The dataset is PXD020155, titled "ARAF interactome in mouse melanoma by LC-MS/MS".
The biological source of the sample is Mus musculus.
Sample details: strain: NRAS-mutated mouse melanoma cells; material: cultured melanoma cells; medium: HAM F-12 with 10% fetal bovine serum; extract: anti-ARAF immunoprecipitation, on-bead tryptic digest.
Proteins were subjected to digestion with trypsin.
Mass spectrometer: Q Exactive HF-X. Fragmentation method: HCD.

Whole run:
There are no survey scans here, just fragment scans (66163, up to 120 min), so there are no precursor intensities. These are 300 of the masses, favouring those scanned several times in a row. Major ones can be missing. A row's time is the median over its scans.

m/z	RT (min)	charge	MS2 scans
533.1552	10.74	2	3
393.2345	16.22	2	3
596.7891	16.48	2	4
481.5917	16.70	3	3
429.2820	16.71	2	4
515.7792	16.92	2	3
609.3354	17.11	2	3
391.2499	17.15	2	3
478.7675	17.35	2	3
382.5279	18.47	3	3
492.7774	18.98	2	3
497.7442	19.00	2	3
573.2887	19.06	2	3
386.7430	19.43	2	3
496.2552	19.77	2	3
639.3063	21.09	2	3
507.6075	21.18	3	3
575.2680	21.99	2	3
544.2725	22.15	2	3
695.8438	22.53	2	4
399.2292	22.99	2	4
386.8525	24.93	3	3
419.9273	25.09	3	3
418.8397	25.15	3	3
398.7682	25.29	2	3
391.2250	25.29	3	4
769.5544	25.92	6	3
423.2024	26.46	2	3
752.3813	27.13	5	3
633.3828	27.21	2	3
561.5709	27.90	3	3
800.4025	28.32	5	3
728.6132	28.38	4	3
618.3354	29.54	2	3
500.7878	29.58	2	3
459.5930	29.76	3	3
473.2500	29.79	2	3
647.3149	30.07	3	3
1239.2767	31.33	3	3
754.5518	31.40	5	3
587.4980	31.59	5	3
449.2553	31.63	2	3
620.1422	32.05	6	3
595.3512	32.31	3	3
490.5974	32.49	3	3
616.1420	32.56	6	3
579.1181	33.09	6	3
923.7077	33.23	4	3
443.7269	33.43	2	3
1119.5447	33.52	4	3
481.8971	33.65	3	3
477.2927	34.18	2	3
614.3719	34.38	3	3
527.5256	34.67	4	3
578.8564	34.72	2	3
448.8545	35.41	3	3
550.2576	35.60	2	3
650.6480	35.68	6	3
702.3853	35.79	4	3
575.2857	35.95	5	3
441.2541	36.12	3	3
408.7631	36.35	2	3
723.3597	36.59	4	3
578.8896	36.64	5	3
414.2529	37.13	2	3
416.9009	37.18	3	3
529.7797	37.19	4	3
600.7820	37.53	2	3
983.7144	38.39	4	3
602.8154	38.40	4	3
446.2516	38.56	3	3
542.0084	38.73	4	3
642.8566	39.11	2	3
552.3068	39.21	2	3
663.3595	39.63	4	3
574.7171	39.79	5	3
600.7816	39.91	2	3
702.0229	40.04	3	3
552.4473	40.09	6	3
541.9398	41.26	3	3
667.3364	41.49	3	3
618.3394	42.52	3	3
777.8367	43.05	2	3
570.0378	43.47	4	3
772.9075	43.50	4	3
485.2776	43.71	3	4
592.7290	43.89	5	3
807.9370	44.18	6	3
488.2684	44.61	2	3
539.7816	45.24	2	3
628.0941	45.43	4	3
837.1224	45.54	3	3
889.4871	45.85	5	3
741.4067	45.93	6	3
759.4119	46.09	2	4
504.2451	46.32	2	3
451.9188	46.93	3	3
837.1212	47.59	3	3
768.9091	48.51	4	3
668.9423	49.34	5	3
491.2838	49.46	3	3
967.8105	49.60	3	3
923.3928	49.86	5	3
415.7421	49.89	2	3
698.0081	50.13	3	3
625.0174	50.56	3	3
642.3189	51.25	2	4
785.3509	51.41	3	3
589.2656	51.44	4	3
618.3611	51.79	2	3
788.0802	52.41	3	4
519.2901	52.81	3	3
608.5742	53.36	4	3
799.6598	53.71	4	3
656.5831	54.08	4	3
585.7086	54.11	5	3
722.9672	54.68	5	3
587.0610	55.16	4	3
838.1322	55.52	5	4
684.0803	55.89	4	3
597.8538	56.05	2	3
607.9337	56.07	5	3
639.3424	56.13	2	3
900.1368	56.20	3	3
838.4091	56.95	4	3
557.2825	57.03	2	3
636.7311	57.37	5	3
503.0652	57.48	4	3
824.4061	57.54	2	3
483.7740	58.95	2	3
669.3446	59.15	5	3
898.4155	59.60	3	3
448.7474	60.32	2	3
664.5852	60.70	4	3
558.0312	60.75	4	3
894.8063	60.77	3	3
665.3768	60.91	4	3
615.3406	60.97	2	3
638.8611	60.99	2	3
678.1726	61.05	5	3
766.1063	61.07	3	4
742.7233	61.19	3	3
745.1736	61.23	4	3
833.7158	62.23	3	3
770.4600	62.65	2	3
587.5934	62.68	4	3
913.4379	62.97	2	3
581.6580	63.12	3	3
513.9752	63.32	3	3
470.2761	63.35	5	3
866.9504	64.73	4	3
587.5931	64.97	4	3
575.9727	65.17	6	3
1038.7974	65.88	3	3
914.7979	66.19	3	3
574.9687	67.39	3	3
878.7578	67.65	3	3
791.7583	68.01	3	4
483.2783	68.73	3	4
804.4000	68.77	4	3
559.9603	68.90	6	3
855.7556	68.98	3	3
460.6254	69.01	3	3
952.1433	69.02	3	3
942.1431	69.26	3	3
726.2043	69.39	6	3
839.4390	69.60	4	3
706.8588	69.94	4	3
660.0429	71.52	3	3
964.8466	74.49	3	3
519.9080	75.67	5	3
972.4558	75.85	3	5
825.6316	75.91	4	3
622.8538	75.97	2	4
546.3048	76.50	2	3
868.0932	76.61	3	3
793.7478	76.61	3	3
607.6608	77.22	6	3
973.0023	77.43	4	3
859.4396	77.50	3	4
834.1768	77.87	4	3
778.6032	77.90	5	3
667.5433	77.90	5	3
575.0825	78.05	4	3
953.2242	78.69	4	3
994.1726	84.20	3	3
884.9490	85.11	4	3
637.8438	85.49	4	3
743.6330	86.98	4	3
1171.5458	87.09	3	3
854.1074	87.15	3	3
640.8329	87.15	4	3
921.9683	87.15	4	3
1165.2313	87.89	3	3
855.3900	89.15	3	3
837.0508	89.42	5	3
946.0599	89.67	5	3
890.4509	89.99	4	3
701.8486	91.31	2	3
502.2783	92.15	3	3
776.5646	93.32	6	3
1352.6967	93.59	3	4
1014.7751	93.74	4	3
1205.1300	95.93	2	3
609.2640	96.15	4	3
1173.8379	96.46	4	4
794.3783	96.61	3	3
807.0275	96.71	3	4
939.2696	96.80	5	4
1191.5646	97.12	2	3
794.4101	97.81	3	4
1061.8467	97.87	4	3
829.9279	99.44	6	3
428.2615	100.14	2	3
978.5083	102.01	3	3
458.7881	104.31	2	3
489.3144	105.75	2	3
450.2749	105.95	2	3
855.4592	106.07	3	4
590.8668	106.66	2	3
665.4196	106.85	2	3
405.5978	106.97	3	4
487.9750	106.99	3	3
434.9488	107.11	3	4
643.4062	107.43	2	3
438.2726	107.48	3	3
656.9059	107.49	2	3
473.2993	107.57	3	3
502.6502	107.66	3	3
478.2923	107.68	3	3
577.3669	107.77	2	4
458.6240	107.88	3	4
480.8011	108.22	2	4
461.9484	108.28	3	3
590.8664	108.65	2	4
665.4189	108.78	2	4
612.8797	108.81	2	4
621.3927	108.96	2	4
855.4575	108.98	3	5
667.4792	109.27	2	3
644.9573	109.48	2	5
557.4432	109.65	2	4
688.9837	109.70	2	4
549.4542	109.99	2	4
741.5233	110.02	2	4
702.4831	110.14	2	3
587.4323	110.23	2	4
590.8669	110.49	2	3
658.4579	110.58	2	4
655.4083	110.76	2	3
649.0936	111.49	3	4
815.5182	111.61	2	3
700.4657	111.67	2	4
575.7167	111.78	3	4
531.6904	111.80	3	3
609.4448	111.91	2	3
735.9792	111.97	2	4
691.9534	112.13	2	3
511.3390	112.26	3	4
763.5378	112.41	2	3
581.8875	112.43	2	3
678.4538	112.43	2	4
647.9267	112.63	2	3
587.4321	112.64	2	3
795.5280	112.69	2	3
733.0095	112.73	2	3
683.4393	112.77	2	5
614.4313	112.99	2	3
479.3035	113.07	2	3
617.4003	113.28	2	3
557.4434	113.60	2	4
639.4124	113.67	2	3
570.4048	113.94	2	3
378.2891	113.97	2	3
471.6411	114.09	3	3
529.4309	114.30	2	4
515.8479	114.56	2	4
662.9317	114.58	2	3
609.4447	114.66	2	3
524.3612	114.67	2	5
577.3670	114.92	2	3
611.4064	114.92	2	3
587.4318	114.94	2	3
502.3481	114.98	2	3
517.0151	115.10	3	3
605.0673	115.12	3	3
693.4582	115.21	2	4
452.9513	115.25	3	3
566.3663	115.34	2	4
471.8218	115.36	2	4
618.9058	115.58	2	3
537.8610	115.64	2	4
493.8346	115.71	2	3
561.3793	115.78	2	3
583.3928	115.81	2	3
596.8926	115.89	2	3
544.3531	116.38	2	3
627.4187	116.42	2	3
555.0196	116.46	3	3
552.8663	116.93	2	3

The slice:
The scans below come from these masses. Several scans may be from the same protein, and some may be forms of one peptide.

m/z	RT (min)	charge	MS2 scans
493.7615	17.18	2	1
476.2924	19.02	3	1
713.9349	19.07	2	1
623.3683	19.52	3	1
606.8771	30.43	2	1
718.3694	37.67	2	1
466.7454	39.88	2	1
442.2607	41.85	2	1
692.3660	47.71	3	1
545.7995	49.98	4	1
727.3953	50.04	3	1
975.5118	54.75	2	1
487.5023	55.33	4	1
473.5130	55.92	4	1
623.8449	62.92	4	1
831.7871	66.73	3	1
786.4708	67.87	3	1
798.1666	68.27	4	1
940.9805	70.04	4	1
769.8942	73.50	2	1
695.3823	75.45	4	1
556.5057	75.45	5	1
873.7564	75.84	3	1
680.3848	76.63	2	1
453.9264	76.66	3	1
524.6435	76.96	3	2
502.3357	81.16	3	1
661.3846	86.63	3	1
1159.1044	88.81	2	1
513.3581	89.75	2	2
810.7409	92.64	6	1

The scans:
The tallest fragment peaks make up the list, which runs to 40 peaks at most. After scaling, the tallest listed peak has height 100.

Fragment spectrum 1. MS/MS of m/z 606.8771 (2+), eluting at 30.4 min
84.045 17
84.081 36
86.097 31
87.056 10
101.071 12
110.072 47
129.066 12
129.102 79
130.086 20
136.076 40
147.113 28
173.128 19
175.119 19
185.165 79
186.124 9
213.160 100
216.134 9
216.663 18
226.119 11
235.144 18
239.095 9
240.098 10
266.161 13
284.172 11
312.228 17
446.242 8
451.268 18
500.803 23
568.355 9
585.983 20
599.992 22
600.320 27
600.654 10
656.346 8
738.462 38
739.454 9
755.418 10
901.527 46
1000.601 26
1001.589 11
Ions assigned: {"147.113": "y1", "568.355": "y5", "738.462": "y7", "901.527": "y8", "451.268": "y8++", "1000.601": "y9", "500.803": "y9++", "213.160": "b2", "312.228": "b3", "129.102": "y1-H2O", "130.086": "y1-NH3", "185.165": "a2", "266.161": "int HK", "84.081": "Imm-K-NH3", "86.097": "Imm-L/I", "110.072": "Imm-H", "136.076": "Imm-Y"}
Peptide matches: {"VLVYGLGHKVK": "99%"}
From: HECT domain E3 ubiquitin protein ligase 4 (Hectd4, E9Q2E4)

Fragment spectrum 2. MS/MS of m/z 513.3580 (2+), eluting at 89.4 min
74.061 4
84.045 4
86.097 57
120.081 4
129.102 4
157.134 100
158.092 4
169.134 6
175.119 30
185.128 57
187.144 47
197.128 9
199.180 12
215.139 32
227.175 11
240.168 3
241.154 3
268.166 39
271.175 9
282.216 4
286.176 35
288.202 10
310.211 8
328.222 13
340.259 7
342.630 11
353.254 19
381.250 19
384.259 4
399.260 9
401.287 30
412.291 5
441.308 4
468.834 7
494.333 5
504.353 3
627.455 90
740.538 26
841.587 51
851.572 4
Ions assigned: {"175.119": "y1", "288.202": "y2", "401.287": "y3", "627.455": "y5", "740.538": "y6", "841.587": "y7", "185.128": "b2", "286.176": "b3", "399.260": "b4", "158.092": "y1-NH3", "271.175": "y2-NH3", "384.259": "y3-NH3", "412.291": "y7-H2O++", "468.834": "y8-H2O++", "268.166": "b3-H2O", "381.250": "b4-H2O", "494.333": "b5-H2O", "157.134": "a2", "504.353": "precursor-H2O++", "187.144": "int LT-CO", "197.128": "int LT-H2O", "199.180": "int LL-CO", "215.139": "int LT", "227.175": "int LL", "310.211": "int LTL-H2O", "328.222": "int LTL", "340.259": "int LLI", "441.308": "int LTLL", "74.061": "Imm-T", "86.097": "Imm-L/I"}
Peptide matches: {"ALTLLIILR": "99%"}
From: HECT domain E3 ubiquitin protein ligase 4 (Hectd4, E9Q2E4)

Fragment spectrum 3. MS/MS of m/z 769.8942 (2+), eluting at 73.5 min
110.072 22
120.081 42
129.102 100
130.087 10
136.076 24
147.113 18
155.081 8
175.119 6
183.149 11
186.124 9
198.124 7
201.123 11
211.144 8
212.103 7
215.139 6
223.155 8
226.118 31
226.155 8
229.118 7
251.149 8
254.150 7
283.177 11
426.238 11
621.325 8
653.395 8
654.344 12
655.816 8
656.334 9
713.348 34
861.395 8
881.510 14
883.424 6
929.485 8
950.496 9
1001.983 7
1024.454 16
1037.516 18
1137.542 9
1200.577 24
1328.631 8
Ions assigned: {"147.113": "y1", "621.325": "y5", "1037.516": "y9", "1200.577": "y10", "1328.631": "y11", "713.348": "y12++", "211.144": "b2", "129.102": "y1-H2O", "130.087": "y1-NH3", "655.816": "y11-H2O++", "183.149": "a2", "136.076": "Imm-Y"}
Peptide matches: {"LPQYSSLETMLEK": "99%"}
From: HECT domain E3 ubiquitin protein ligase 4 (Hectd4, E9Q2E4)

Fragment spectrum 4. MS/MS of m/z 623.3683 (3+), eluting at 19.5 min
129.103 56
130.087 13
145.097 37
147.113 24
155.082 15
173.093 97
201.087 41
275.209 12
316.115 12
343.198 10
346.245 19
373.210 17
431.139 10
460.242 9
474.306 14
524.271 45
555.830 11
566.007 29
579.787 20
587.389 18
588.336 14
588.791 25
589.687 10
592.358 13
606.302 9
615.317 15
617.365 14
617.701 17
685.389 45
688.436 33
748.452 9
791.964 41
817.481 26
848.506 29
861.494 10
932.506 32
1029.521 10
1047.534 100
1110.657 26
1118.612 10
Ions assigned: {"147.113": "y1", "460.242": "y4", "588.336": "y5", "685.389": "y6", "343.198": "y6++", "1110.657": "y10", "555.830": "y10++", "791.964": "y14++", "848.506": "y15++", "566.007": "y15+++", "589.687": "y16+++", "173.093": "b2", "373.210": "b4", "592.358": "b11++", "748.452": "b14++", "861.494": "b16++", "129.103": "y1-H2O", "130.087": "y1-NH3", "155.082": "b2-H2O", "145.097": "a2", "617.365": "precursor-H2O+++", "617.701": "precursor-H2O+++ M+1"}
Peptide matches: {"TALSEKKPTVKPKSPEK": "99%"}
From: HECT domain E3 ubiquitin protein ligase 4 (Hectd4, E9Q2E4)

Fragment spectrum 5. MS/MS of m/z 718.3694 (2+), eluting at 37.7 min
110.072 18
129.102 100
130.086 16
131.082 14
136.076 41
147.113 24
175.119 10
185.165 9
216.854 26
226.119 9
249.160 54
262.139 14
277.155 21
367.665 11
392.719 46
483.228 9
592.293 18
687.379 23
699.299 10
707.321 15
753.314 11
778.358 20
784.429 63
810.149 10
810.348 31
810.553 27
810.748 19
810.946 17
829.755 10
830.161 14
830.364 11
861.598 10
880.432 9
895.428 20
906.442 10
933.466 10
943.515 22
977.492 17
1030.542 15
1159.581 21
Ions assigned: {"147.113": "y1", "943.515": "y8", "1030.542": "y9", "1159.581": "y10", "277.155": "b2", "129.102": "y1-H2O", "130.086": "y1-NH3", "249.160": "a2", "136.076": "Imm-Y"}
Peptide matches: {"YIESPDVEKEVK": "90%"}
From: Transcription initiation factor TFIID subunit 7 (Taf7, Q9R1C0)

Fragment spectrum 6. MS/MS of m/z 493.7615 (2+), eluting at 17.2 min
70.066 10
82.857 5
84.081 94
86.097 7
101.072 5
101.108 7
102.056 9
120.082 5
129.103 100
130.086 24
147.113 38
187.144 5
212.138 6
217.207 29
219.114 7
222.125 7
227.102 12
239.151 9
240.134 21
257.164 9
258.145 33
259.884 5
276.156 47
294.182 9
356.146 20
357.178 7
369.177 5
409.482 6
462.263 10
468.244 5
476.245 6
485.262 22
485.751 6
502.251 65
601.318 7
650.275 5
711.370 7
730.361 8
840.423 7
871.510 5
Ions assigned: {"147.113": "y1", "276.156": "y2", "502.251": "y4", "601.318": "y5", "730.361": "y6", "257.164": "b2", "711.370": "b6", "129.103": "y1-H2O", "130.086": "y1-NH3", "258.145": "y2-H2O", "357.178": "y6-NH3++", "239.151": "b2-H2O", "240.134": "b2-NH3", "369.177": "b3-NH3", "468.244": "b4-NH3", "101.108": "a1", "227.102": "int PE", "356.146": "int PEE", "70.066": "Imm-P", "84.081": "Imm-K-NH3", "101.072": "Imm-Q", "102.056": "Imm-E"}
Peptide matches: {"KQEVPEEK": "99%"}
From: HECT domain E3 ubiquitin protein ligase 4 (Hectd4, E9Q2E4)

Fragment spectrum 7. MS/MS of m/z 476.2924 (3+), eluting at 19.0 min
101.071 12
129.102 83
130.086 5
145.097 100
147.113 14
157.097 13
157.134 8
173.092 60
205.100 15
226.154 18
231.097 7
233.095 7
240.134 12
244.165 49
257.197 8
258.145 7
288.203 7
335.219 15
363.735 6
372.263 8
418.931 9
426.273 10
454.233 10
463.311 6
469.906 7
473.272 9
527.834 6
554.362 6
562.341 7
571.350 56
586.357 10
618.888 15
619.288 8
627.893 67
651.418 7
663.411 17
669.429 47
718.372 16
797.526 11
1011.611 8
Relative to scan 4, this peptide measures about 441.23 Da lighter. The peaks in common include that scan's b2 and y1. Shifted by that mass, divided by the ion's charge: scan 4's y6 to 244.165 (y2 here), y10 to 669.429 (y6 here), y10++ to 335.219 (y6++ here), y14++ to 571.350 (y10++ here), y15++ to 627.893 (y11++ here).
Ions assigned: {"147.113": "y1", "244.165": "y2", "372.263": "y3", "669.429": "y6", "335.219": "y6++", "797.526": "y7", "463.311": "y8++", "527.834": "y9++", "571.350": "y10++", "627.893": "y11++", "418.931": "y11+++", "663.411": "y12++", "173.092": "b2", "129.102": "y1-H2O", "130.086": "y1-NH3", "226.154": "y2-H2O", "554.362": "y5-H2O", "651.418": "y6-H2O", "562.341": "y10-H2O++", "618.888": "y11-H2O++", "145.097": "a2", "240.134": "int EK-H2O", "257.197": "int KK", "258.145": "int EK", "426.273": "int KPTV", "473.272": "int SEKK"}
Peptide matches: {"TALSEKKPTVKPK": "99%"}
From: HECT domain E3 ubiquitin protein ligase 4 (Hectd4, E9Q2E4)

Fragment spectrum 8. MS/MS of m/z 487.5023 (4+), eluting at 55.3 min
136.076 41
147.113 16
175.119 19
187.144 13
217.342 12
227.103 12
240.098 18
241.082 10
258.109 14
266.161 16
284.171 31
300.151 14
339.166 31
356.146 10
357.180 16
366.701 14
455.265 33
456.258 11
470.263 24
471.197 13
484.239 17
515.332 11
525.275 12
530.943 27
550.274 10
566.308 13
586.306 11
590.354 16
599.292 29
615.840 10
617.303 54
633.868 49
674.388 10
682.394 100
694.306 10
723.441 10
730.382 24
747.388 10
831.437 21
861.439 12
Ions assigned: {"147.113": "y1", "284.171": "y2", "617.303": "y5", "730.382": "y6", "831.437": "y7", "747.388": "y12++", "530.943": "y13+++", "258.109": "b2", "357.180": "b3", "266.161": "y2-H2O", "599.292": "y5-H2O", "300.151": "y5-H2O++", "240.098": "b2-H2O", "241.082": "b2-NH3", "339.166": "b3-H2O", "694.306": "b6-H2O", "550.274": "b9-NH3++", "227.103": "int PE", "356.146": "int PEE", "471.197": "int EGFH", "484.239": "int PEEK", "136.076": "Imm-Y"}
Peptide matches: {"QEVPEEKYLTLEGFHK": "99%"}
From: HECT domain E3 ubiquitin protein ligase 4 (Hectd4, E9Q2E4)

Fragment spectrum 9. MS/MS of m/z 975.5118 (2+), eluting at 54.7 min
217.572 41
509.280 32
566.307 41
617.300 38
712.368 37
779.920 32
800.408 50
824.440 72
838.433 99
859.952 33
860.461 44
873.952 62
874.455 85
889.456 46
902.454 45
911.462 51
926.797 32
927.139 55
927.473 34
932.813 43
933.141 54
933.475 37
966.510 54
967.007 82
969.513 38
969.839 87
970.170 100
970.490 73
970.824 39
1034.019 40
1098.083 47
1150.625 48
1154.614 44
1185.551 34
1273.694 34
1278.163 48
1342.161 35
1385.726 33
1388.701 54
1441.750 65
Ions assigned: {"509.280": "y5", "566.307": "y6", "800.408": "y8", "779.920": "y15++", "1150.625": "b10", "1441.750": "b13", "838.433": "b15++", "873.952": "b16++", "902.454": "b17++", "1385.726": "y13-NH3", "712.368": "b13-H2O++", "966.510": "precursor-H2O++", "967.007": "precursor-NH3++", "874.455": "b16++ M+1"}
Peptide matches: {"YVEVGRVAYISFGPHAGK": "90%"}
From: Large ribosomal subunit protein eL14 (Rpl14, Q9CR57)

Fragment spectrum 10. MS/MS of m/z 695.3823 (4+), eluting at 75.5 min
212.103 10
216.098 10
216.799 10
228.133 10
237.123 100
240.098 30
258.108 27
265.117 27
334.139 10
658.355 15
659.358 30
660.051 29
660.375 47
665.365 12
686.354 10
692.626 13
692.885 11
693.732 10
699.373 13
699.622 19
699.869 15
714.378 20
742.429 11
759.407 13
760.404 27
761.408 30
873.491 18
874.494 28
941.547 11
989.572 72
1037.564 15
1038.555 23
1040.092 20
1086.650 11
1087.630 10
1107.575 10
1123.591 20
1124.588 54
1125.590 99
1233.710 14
Ions assigned: {"1086.650": "y9", "1233.710": "y10", "742.429": "y12++", "989.572": "y17++", "660.051": "y17+++", "1040.092": "y18++", "693.732": "y18+++", "258.108": "b2", "240.098": "b2-H2O"}
Peptide matches: {"EQINSQTPGNLLHLFFTNVRPPKK": "90%"}
From: HECT domain E3 ubiquitin protein ligase 4 (Hectd4, E9Q2E4)

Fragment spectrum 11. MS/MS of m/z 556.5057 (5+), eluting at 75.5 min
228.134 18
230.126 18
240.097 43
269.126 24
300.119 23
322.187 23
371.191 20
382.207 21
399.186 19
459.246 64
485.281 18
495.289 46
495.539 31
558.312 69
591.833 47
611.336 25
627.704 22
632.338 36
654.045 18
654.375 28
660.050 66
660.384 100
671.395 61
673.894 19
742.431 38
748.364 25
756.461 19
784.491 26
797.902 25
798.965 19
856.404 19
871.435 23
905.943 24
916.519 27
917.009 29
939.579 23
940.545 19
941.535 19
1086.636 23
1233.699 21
The same neutral mass as scan 10, at another charge and at about the same time. Recurring here: scan 10's y9, y10, y12++ and y17+++.
Ions assigned: {"939.579": "y8", "1086.636": "y9", "1233.699": "y10", "673.894": "y11++", "742.431": "y12++", "495.289": "y12+++", "798.965": "y13++", "627.704": "y16+++", "660.050": "y17+++", "371.191": "b3", "240.097": "b2-H2O", "269.126": "int PGN", "382.207": "int PGNL", "660.384": "y17+++ M+1"}
Peptide matches: {"EQINSQTPGNLLHLFFTNVRPPKK": "90%"}
From: HECT domain E3 ubiquitin protein ligase 4 (Hectd4, E9Q2E4)

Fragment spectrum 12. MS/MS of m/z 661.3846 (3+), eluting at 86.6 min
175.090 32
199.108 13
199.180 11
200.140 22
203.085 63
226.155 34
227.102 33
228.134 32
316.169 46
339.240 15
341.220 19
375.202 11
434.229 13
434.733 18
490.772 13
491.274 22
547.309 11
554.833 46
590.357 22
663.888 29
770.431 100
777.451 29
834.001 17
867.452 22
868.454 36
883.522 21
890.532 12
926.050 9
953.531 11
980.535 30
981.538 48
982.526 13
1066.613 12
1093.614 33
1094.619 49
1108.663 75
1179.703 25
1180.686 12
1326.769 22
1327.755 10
Ions assigned: {"770.431": "y6", "883.522": "y7", "1108.663": "y9", "554.833": "y9++", "1179.703": "y10", "590.357": "y10++", "1326.769": "y11", "663.888": "y11++", "777.451": "y13++", "834.001": "y14++", "890.532": "y15++", "926.050": "y16++", "203.085": "b2", "316.169": "b3", "953.531": "b9-H2O", "175.090": "a2", "200.140": "int LN-CO", "226.155": "int PK", "228.134": "int LN", "339.240": "int PKL", "341.220": "int LLN", "375.202": "int NIF"}
Peptide matches: {"MALLNIFAPKLPHLFTR": "99%"}
From: HECT domain E3 ubiquitin protein ligase 4 (Hectd4, E9Q2E4)

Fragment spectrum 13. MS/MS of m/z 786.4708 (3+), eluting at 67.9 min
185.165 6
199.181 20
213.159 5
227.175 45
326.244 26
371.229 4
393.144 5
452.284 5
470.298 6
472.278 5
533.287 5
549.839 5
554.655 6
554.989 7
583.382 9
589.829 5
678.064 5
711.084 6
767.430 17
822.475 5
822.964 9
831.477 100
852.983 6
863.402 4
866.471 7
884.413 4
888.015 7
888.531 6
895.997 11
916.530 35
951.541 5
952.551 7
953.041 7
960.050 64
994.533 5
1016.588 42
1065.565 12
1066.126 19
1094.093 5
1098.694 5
Ions assigned: {"549.839": "y10++", "831.477": "y15++", "888.015": "y16++", "916.530": "y17++", "960.050": "y18++", "1016.588": "y19++", "678.064": "y19+++", "1066.126": "y20++", "711.084": "y20+++", "227.175": "b2", "326.244": "b3", "583.382": "b6", "822.475": "y15-H2O++", "822.964": "y15-NH3++", "951.541": "y18-NH3++", "199.181": "a2", "185.165": "int LV-CO", "213.159": "int LV", "371.229": "int ISGI"}
Peptide matches: {"LLVISGIPTHLDEAVVRGAIRK": "90%"}
From: HECT domain E3 ubiquitin protein ligase 4 (Hectd4, E9Q2E4)

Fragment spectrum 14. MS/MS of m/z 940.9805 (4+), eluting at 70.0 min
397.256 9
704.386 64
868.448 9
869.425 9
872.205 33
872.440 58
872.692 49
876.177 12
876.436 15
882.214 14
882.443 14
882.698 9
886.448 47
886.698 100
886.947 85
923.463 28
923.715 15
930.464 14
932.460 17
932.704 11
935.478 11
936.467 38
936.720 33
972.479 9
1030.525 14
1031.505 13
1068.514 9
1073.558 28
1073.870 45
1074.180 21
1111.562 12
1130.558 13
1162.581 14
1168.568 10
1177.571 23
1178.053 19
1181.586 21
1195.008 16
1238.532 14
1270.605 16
Ions assigned: {"397.256": "y3", "704.386": "y13++", "935.478": "y17++", "930.464": "y25+++", "1030.525": "y28+++", "1073.558": "y29+++", "1162.581": "y32+++", "1181.586": "y33+++", "886.448": "y33++++", "972.479": "b10", "1177.571": "b22++", "936.467": "b26+++", "1111.562": "b21-NH3++", "1168.568": "b22-H2O++", "936.720": "precursor-NH3++++", "886.698": "y33++++ M+1", "886.947": "y33++++ M+2"}
Peptide matches: {"AFGPGIEGKDVFREATTDFTVDSRPLTQVGGDHIK": "90%"}
From: Filamin-B (Flnb, Q80X90)

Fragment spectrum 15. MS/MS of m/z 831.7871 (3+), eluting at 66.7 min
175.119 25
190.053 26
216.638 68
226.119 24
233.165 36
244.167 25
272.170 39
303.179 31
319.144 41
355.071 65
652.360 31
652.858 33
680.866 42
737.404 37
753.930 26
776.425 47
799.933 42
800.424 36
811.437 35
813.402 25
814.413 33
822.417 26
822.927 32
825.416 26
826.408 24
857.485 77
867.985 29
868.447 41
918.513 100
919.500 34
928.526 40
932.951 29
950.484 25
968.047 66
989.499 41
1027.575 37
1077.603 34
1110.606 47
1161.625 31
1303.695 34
Ions assigned: {"175.119": "y1", "753.930": "y12++", "811.437": "y13++", "867.985": "y14++", "918.513": "y15++", "968.047": "y16++", "1110.606": "y19++"}
Peptide matches: {"TATN(+0.98)GLVTLDNTNLQIHRELLR": "85%"}
From: HECT domain E3 ubiquitin protein ligase 4 (Hectd4, E9Q2E4)

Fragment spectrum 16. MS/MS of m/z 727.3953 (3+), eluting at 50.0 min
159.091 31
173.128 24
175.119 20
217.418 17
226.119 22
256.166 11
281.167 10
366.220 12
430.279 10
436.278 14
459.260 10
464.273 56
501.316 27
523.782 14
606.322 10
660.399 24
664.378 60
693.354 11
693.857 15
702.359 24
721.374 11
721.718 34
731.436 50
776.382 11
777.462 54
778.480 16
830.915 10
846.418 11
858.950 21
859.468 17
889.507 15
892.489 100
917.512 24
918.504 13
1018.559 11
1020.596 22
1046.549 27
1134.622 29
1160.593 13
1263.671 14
Ions assigned: {"175.119": "y1", "430.279": "y4", "501.316": "y5", "664.378": "y6", "777.462": "y7", "892.489": "y8", "1020.596": "y9", "1134.622": "y10", "1263.671": "y11", "858.950": "y15++", "464.273": "b4", "281.167": "b5++", "660.399": "b6", "731.436": "b7", "366.220": "b7++", "917.512": "b8", "459.260": "b8++", "1046.549": "b9", "523.782": "b9++", "1160.593": "b10", "702.359": "b12++", "693.354": "b12-H2O++", "693.857": "b12-NH3++", "436.278": "a4", "1018.559": "a9", "721.718": "precursor-NH3+++", "256.166": "int AAI", "159.091": "Imm-W"}
Peptide matches: {"GRHIPVAWENKDIYAAAIR": "99%"}
From: HECT domain E3 ubiquitin protein ligase 4 (Hectd4, E9Q2E4)

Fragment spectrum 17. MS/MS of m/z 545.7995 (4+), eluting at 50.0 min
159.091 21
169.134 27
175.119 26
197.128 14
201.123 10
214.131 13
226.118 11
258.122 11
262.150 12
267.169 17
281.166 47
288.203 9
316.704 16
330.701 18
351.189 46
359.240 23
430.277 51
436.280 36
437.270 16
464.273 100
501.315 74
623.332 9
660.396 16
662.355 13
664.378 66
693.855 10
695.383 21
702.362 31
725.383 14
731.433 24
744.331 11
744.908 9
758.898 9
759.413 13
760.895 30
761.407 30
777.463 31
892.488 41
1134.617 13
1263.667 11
The same neutral mass as scan 16, at another charge and at about the same time. Shared peaks include scan 16's y1, y4, y5, y6, y7, y8, y10 and y11.
Ions assigned: {"175.119": "y1", "288.203": "y2", "359.240": "y3", "430.277": "y4", "501.315": "y5", "664.378": "y6", "777.463": "y7", "892.488": "y8", "1134.617": "y10", "1263.667": "y11", "725.383": "y12++", "760.895": "y13++", "214.131": "b2", "351.189": "b3", "464.273": "b4", "281.166": "b5++", "660.396": "b6", "330.701": "b6++", "731.433": "b7", "702.362": "b12++", "758.898": "b13++", "623.332": "y11-H2O++", "693.855": "b12-NH3++", "436.280": "a4", "169.134": "int PV-CO", "197.128": "int PV", "258.122": "int AW", "159.091": "Imm-W"}
Peptide matches: {"GRHIPVAWENKDIYAAAIR": "99%"}
From: HECT domain E3 ubiquitin protein ligase 4 (Hectd4, E9Q2E4)

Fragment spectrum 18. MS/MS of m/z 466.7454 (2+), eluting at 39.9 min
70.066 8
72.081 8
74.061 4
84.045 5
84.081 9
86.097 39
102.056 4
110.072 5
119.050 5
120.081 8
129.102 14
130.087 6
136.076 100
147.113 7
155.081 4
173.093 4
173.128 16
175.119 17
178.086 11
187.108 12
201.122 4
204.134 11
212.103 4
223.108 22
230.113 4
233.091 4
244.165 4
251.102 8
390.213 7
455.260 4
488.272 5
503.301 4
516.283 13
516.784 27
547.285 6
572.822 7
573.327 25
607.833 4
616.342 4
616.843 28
Ions assigned: {"147.113": "y1", "204.134": "y2", "390.213": "y3", "503.301": "y4", "129.102": "y1-H2O", "130.087": "y1-NH3", "187.108": "y2-NH3", "102.056": "a1", "173.093": "a2", "74.061": "Imm-T", "84.045": "Imm-E-H2O", "84.081": "Imm-K-NH3", "86.097": "Imm-L/I"}
Peptide matches: {"EATQLWGK": "75%"}

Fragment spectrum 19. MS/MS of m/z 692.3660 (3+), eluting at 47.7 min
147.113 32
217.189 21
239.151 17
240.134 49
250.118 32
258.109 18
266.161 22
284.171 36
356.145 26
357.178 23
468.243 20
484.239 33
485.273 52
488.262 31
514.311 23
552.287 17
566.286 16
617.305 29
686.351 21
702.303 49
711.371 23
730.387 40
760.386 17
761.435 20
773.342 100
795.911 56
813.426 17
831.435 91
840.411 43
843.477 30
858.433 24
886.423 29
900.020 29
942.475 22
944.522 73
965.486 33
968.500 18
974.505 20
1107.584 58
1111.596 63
Against scan 8, this peptide measures about 128.10 Da heavier. The peaks in common include that scan's y1, y2, y5, y6 and y7. Shifted by that mass: scan 8's b3 to 485.273 (b4 here).
Ions assigned: {"147.113": "y1", "284.171": "y2", "488.262": "y4", "617.305": "y5", "730.387": "y6", "831.435": "y7", "944.522": "y8", "1107.584": "y9", "795.911": "y13++", "485.273": "b4", "711.371": "b6", "840.411": "b7", "968.500": "b8", "566.286": "b9++", "266.161": "y2-H2O", "813.426": "y7-H2O", "965.486": "y16-NH3++", "239.151": "b2-H2O", "240.134": "b2-NH3", "468.243": "b4-NH3", "258.109": "int QE", "356.145": "int PEE", "357.178": "int QEV", "484.239": "int PEEK", "760.386": "int PEEKYL"}
Peptide matches: {"KQEVPEEKYLTLEGFHK": "99%"}
From: HECT domain E3 ubiquitin protein ligase 4 (Hectd4, E9Q2E4)

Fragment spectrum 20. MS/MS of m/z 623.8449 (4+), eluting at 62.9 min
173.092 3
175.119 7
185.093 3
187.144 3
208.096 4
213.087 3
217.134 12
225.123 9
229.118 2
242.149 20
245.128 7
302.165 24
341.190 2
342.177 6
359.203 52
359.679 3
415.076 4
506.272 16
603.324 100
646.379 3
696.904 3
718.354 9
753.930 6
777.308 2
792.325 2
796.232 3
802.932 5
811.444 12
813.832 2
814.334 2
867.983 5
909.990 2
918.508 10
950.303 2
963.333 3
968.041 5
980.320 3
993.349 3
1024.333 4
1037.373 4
Compared with scan 15, this peptide measures about 0.99 Da lighter. Recurring here: scan 15's y1, y12++, y13++, y14++, y15++ and y16++.
Ions assigned: {"175.119": "y1", "646.379": "y10++", "696.904": "y11++", "753.930": "y12++", "811.444": "y13++", "867.983": "y14++", "918.508": "y15++", "968.041": "y16++", "173.092": "b2", "802.932": "y13-NH3++", "909.990": "y15-NH3++"}
Peptide matches: {"TATNGLVTLDNTNLQIHRELLR": "90%"}
From: HECT domain E3 ubiquitin protein ligase 4 (Hectd4, E9Q2E4)

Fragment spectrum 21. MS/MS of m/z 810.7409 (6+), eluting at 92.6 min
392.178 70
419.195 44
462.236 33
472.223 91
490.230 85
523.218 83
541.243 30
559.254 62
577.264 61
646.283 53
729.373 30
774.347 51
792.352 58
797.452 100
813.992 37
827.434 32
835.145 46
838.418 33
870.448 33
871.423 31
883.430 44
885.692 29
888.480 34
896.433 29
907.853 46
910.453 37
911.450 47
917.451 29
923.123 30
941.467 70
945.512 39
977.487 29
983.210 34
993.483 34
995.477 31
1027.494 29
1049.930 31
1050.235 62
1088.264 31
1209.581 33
Ions assigned: -
Peptide matches: not identified

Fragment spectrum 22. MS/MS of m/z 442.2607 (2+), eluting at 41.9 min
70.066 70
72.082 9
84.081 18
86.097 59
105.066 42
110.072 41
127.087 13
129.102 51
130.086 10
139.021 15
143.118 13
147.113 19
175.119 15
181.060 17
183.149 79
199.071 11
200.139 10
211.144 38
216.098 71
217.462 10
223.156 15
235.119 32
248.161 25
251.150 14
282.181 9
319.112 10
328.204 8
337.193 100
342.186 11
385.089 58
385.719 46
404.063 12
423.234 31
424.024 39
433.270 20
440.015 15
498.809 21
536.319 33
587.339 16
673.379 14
Ions assigned: {"175.119": "y1", "423.234": "y3", "536.319": "y4", "673.379": "y5", "337.193": "y5++", "385.719": "y6++", "211.144": "b2", "183.149": "a2", "223.156": "int HL-CO", "235.119": "int PH", "251.150": "int HL", "70.066": "Imm-P", "86.097": "Imm-L/I", "110.072": "Imm-H"}
Peptide matches: {"LPHLFTR": "99%"}
From: HECT domain E3 ubiquitin protein ligase 4 (Hectd4, E9Q2E4)

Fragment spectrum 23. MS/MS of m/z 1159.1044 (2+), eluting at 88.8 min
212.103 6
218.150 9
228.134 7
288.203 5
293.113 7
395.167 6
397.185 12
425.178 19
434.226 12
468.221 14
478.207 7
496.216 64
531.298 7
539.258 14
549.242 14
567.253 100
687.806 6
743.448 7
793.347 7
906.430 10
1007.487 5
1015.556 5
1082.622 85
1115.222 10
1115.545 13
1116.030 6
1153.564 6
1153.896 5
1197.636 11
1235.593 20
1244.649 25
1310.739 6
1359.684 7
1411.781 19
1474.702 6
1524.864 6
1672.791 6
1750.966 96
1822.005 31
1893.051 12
Ions assigned: {"288.203": "y2", "531.298": "y5", "743.448": "y7", "1082.622": "y10", "1197.636": "y11", "1310.739": "y12", "1411.781": "y13", "1524.864": "y14", "1750.966": "y16", "1822.005": "y17", "1893.051": "y18", "1015.556": "y19++", "425.178": "b4", "496.216": "b5", "567.253": "b6", "793.347": "b8", "906.430": "b9", "1007.487": "b10", "1235.593": "b12", "478.207": "b5-H2O", "549.242": "b6-H2O", "397.185": "a4", "468.221": "a5", "539.258": "a6", "395.167": "int ADHA"}
Peptide matches: {"TADHAAPEITLDPLEIVGGEIR": "99%"}
From: HECT domain E3 ubiquitin protein ligase 4 (Hectd4, E9Q2E4)

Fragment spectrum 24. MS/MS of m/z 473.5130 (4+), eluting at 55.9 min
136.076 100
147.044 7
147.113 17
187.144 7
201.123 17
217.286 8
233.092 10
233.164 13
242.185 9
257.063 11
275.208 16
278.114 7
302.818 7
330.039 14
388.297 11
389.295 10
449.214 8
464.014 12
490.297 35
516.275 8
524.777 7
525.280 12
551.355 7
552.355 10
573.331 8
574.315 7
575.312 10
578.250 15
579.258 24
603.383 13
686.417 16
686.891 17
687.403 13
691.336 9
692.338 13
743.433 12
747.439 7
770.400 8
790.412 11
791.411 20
Ions assigned: {"147.113": "y1", "490.297": "y5", "603.383": "y6", "686.891": "y12++", "743.433": "y13++", "278.114": "b2", "201.123": "y2-NH3", "136.076": "Imm-Y"}
Peptide matches: {"YNQILRIEEELGSKAK": "90%"}
From: Alpha-enolase (Eno1, P17182)

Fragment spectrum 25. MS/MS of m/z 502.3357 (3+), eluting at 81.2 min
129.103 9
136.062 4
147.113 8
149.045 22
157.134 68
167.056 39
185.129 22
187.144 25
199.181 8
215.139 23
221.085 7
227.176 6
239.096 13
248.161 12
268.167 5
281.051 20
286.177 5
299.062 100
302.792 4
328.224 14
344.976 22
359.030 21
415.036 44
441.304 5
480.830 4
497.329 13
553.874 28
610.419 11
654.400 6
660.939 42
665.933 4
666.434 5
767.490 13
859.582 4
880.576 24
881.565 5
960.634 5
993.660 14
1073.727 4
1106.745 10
Relative to scan 2, this peptide measures about 479.28 Da heavier. Shared peaks include scan 2's b2 and b3. Shifted by that mass: scan 2's y1 to 654.400 (y5 here), y2 to 767.490 (y6 here), y3 to 880.576 (y7 here), y5 to 1106.745 (y9 here).
Ions assigned: {"147.113": "y1", "248.161": "y2", "654.400": "y5", "767.490": "y6", "880.576": "y7", "993.660": "y8", "497.329": "y8++", "1106.745": "y9", "553.874": "y9++", "610.419": "y10++", "660.939": "y11++", "185.129": "b2", "286.177": "b3", "129.103": "y1-H2O", "268.167": "b3-H2O", "157.134": "a2", "187.144": "int LT-CO", "199.181": "int LL-CO", "215.139": "int LT", "227.176": "int LL", "328.224": "int LTL"}
Peptide matches: {"ALTLLIILRHLTK": "99%"}
From: HECT domain E3 ubiquitin protein ligase 4 (Hectd4, E9Q2E4)

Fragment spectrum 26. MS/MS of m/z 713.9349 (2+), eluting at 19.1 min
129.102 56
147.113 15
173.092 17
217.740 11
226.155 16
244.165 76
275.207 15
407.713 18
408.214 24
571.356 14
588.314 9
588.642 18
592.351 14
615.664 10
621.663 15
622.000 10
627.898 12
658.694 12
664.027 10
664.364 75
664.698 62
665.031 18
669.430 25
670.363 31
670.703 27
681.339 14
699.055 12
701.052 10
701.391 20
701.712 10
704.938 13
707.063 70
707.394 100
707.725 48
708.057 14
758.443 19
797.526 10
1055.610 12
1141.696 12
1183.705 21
The same neutral mass as scan 7, in a different charge state and at about the same time. Shared peaks include scan 7's b2, y1, y2, y6, y7, y10++ and y11++.
Ions assigned: {"147.113": "y1", "244.165": "y2", "669.430": "y6", "797.526": "y7", "1141.696": "y10", "571.356": "y10++", "627.898": "y11++", "173.092": "b2", "758.443": "b7", "1055.610": "b10", "1183.705": "b11", "592.351": "b11++", "129.102": "y1-H2O", "226.155": "y2-H2O", "704.938": "precursor-H2O++"}
Peptide matches: {"TALSEKKPTVKPK": "99%"}
From: HECT domain E3 ubiquitin protein ligase 4 (Hectd4, E9Q2E4)

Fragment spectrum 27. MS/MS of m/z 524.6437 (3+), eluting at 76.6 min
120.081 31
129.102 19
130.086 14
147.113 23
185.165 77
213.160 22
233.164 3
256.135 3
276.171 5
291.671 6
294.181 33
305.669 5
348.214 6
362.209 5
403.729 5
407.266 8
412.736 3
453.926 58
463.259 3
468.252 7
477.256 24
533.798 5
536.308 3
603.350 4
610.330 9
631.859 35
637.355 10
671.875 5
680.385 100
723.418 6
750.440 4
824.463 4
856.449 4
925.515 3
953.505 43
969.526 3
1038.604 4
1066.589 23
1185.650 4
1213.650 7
Ions assigned: {"147.113": "y1", "294.181": "y2", "407.266": "y3", "536.308": "y4", "637.355": "y5", "750.440": "y6", "603.350": "y10++", "631.859": "y11++", "680.385": "y12++", "453.926": "y12+++", "213.160": "b2", "723.418": "b7", "362.209": "b7++", "129.102": "y1-H2O", "130.086": "y1-NH3", "276.171": "y2-H2O", "671.875": "y12-NH3++", "185.165": "a2", "610.330": "int PGAREV", "120.081": "Imm-F"}
Peptide matches: {"LVPGAREVLTEIFK": "99%"}
From: HECT domain E3 ubiquitin protein ligase 4 (Hectd4, E9Q2E4)

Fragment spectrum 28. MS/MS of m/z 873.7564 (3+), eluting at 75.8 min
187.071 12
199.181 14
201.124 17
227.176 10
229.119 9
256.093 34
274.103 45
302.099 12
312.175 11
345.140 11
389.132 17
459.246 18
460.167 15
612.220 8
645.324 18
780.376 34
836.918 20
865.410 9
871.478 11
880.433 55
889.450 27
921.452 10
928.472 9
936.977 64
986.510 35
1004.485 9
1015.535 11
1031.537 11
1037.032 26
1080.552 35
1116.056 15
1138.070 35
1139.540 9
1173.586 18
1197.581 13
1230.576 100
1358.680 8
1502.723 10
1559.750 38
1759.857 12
Ions assigned: {"312.175": "y2", "459.246": "y3", "645.324": "y4", "889.450": "y6", "1004.485": "y7", "1230.576": "y9", "1358.680": "y10", "1502.723": "y12", "1559.750": "y13", "780.376": "y13++", "836.918": "y14++", "1759.857": "y15", "880.433": "y15++", "936.977": "y16++", "986.510": "y17++", "1037.032": "y18++", "1080.552": "y19++", "1138.070": "y20++", "1173.586": "y21++", "274.103": "b3", "345.140": "b4", "460.167": "b5", "928.472": "y16-NH3++", "256.093": "b3-H2O", "187.071": "int DA", "201.124": "int TV", "302.099": "int DAD", "389.132": "int SDAD"}
Peptide matches: {"ASDADSTVLSIGGSKPEDMLWFHR": "99%"}
From: HECT domain E3 ubiquitin protein ligase 4 (Hectd4, E9Q2E4)

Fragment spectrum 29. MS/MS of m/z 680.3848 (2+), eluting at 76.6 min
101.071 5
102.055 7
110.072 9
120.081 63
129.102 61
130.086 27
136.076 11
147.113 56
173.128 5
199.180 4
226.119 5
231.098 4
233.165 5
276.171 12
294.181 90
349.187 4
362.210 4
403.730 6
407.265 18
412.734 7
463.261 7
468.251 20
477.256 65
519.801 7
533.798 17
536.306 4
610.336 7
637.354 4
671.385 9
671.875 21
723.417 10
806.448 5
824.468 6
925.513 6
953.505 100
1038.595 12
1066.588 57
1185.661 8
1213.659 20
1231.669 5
Compared with scan 27, the neutral mass is about 212.15 Da lighter. The peaks in common include that scan's y1, y2, y3, y4 and y5.
Ions assigned: {"147.113": "y1", "294.181": "y2", "407.265": "y3", "536.306": "y4", "637.354": "y5", "226.119": "b3", "610.336": "b6", "723.417": "b7", "362.210": "b7++", "824.468": "b8", "412.734": "b8++", "953.505": "b9", "477.256": "b9++", "1066.588": "b10", "533.798": "b10++", "1213.659": "b11", "129.102": "y1-H2O", "130.086": "y1-NH3", "276.171": "y2-H2O", "806.448": "b8-H2O", "403.730": "b8-H2O++", "468.251": "b9-H2O++", "925.513": "a9", "1038.595": "a10", "1185.661": "a11", "671.385": "precursor-H2O++", "671.875": "precursor-NH3++", "231.098": "int TE", "102.055": "Imm-E", "120.081": "Imm-F"}
Peptide matches: {"PGAREVLTEIFK": "99%"}
From: HECT domain E3 ubiquitin protein ligase 4 (Hectd4, E9Q2E4)

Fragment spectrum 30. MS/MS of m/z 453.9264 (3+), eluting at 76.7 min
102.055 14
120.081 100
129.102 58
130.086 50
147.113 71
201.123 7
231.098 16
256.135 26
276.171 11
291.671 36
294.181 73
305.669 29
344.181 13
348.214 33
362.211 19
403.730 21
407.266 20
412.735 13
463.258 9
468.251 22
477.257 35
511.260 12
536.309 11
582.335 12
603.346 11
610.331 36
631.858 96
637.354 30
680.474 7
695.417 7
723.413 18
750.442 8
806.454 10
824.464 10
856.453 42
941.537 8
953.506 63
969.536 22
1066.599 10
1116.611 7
Same neutral mass as scan 29, at another charge and at about the same time. Recurring here: that scan's b9, b9++, b10, y1, y2, y3, y4 and y5.
Ions assigned: {"147.113": "y1", "294.181": "y2", "407.266": "y3", "536.309": "y4", "637.354": "y5", "750.442": "y6", "603.346": "y10++", "631.858": "y11++", "511.260": "b5", "256.135": "b5++", "610.331": "b6", "305.669": "b6++", "723.413": "b7", "362.211": "b7++", "824.464": "b8", "412.735": "b8++", "953.506": "b9", "477.257": "b9++", "1066.599": "b10", "129.102": "y1-H2O", "130.086": "y1-NH3", "276.171": "y2-H2O", "806.454": "b8-H2O", "403.730": "b8-H2O++", "468.251": "b9-H2O++", "582.335": "a6", "695.417": "a7", "231.098": "int TE", "344.181": "int LTE", "102.055": "Imm-E", "120.081": "Imm-F"}
Peptide matches: {"PGAREVLTEIFK": "99%"}
From: HECT domain E3 ubiquitin protein ligase 4 (Hectd4, E9Q2E4)

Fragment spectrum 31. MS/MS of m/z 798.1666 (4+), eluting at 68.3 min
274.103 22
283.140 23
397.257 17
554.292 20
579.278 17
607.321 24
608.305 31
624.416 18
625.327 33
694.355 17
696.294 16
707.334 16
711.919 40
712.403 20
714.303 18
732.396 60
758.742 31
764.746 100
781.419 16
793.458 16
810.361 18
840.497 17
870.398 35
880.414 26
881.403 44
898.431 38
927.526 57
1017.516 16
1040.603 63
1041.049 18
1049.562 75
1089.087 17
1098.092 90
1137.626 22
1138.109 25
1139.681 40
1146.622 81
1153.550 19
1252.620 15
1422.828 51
Ions assigned: {"397.257": "y3", "624.416": "y5", "840.497": "y7", "927.526": "y8", "1040.603": "y9", "1139.681": "y10", "1422.828": "y13", "711.919": "y13++", "793.458": "y14++", "1049.562": "y19++", "1098.092": "y20++", "732.396": "y20+++", "1146.622": "y21++", "764.746": "y21+++", "274.103": "b3", "714.303": "b8", "898.431": "b10", "1041.049": "y19-NH3++", "1089.087": "y20-H2O++", "1137.626": "y21-H2O++", "1138.109": "y21-NH3++", "696.294": "b8-H2O", "810.361": "b9-NH3", "880.414": "b10-H2O", "881.403": "b10-NH3", "283.140": "int PAN", "554.292": "int PANTGL", "579.278": "int PPPTAD"}
Peptide matches: {"DASPANTGLAPPPTADQYPSVVLSTDKVHIK": "90%"}
From: HECT domain E3 ubiquitin protein ligase 4 (Hectd4, E9Q2E4)

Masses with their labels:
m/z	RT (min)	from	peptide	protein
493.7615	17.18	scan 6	KQEVPEEK	Hectd4
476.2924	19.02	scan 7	TALSEKKPTVKPK	Hectd4
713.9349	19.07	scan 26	TALSEKKPTVKPK	Hectd4
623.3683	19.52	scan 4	TALSEKKPTVKPKSPEK	Hectd4
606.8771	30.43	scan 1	VLVYGLGHKVK	Hectd4
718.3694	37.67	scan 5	YIESPDVEKEVK	Taf7
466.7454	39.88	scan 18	EATQLWGK (uncertain)	-
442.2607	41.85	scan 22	LPHLFTR	Hectd4
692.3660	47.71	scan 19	KQEVPEEKYLTLEGFHK	Hectd4
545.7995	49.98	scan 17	GRHIPVAWENKDIYAAAIR	Hectd4
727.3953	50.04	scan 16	GRHIPVAWENKDIYAAAIR	Hectd4
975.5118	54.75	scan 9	YVEVGRVAYISFGPHAGK	Rpl14
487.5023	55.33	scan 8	QEVPEEKYLTLEGFHK	Hectd4
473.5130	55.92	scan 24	YNQILRIEEELGSKAK	Eno1
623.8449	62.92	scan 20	TATNGLVTLDNTNLQIHRELLR	Hectd4
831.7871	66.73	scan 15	TATN(+0.98)GLVTLDNTNLQIHRELLR	Hectd4
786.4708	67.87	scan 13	LLVISGIPTHLDEAVVRGAIRK	Hectd4
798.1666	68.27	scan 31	DASPANTGLAPPPTADQYPSVVLSTDKVHIK	Hectd4
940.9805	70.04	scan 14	AFGPGIEGKDVFREATTDFTVDSRPLTQVGGDHIK	Flnb
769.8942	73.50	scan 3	LPQYSSLETMLEK	Hectd4
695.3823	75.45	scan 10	EQINSQTPGNLLHLFFTNVRPPKK	Hectd4
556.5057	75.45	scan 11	EQINSQTPGNLLHLFFTNVRPPKK	Hectd4
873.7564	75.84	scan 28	ASDADSTVLSIGGSKPEDMLWFHR	Hectd4
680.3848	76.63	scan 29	PGAREVLTEIFK	Hectd4
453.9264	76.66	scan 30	PGAREVLTEIFK	Hectd4
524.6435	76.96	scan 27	LVPGAREVLTEIFK	Hectd4
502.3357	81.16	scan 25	ALTLLIILRHLTK	Hectd4
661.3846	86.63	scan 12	MALLNIFAPKLPHLFTR	Hectd4
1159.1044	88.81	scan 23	TADHAAPEITLDPLEIVGGEIR	Hectd4
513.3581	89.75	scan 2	ALTLLIILR	Hectd4
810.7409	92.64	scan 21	unknown	-

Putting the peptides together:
- Scans 1, 2, 3, 4, 6, 7, 8, 10, 11, 12, 13, 15, 16, 17, 19, 20, 22, 23, 25, 26, 27, 28, 29, 30 and 31: 20 peptides of HECT domain E3 ubiquitin protein ligase 4 (Hectd4, E9Q2E4). These scans cover residues 2840-2861, 2873-2889, 3041-3051, 3067-3097, 3334-3370, 3399-3420, 3667-3680, 3707-3730, 3791-3807, 3822-3838, 4001-4022, 4228-4246 and 4392-4404 of its 4418 residues.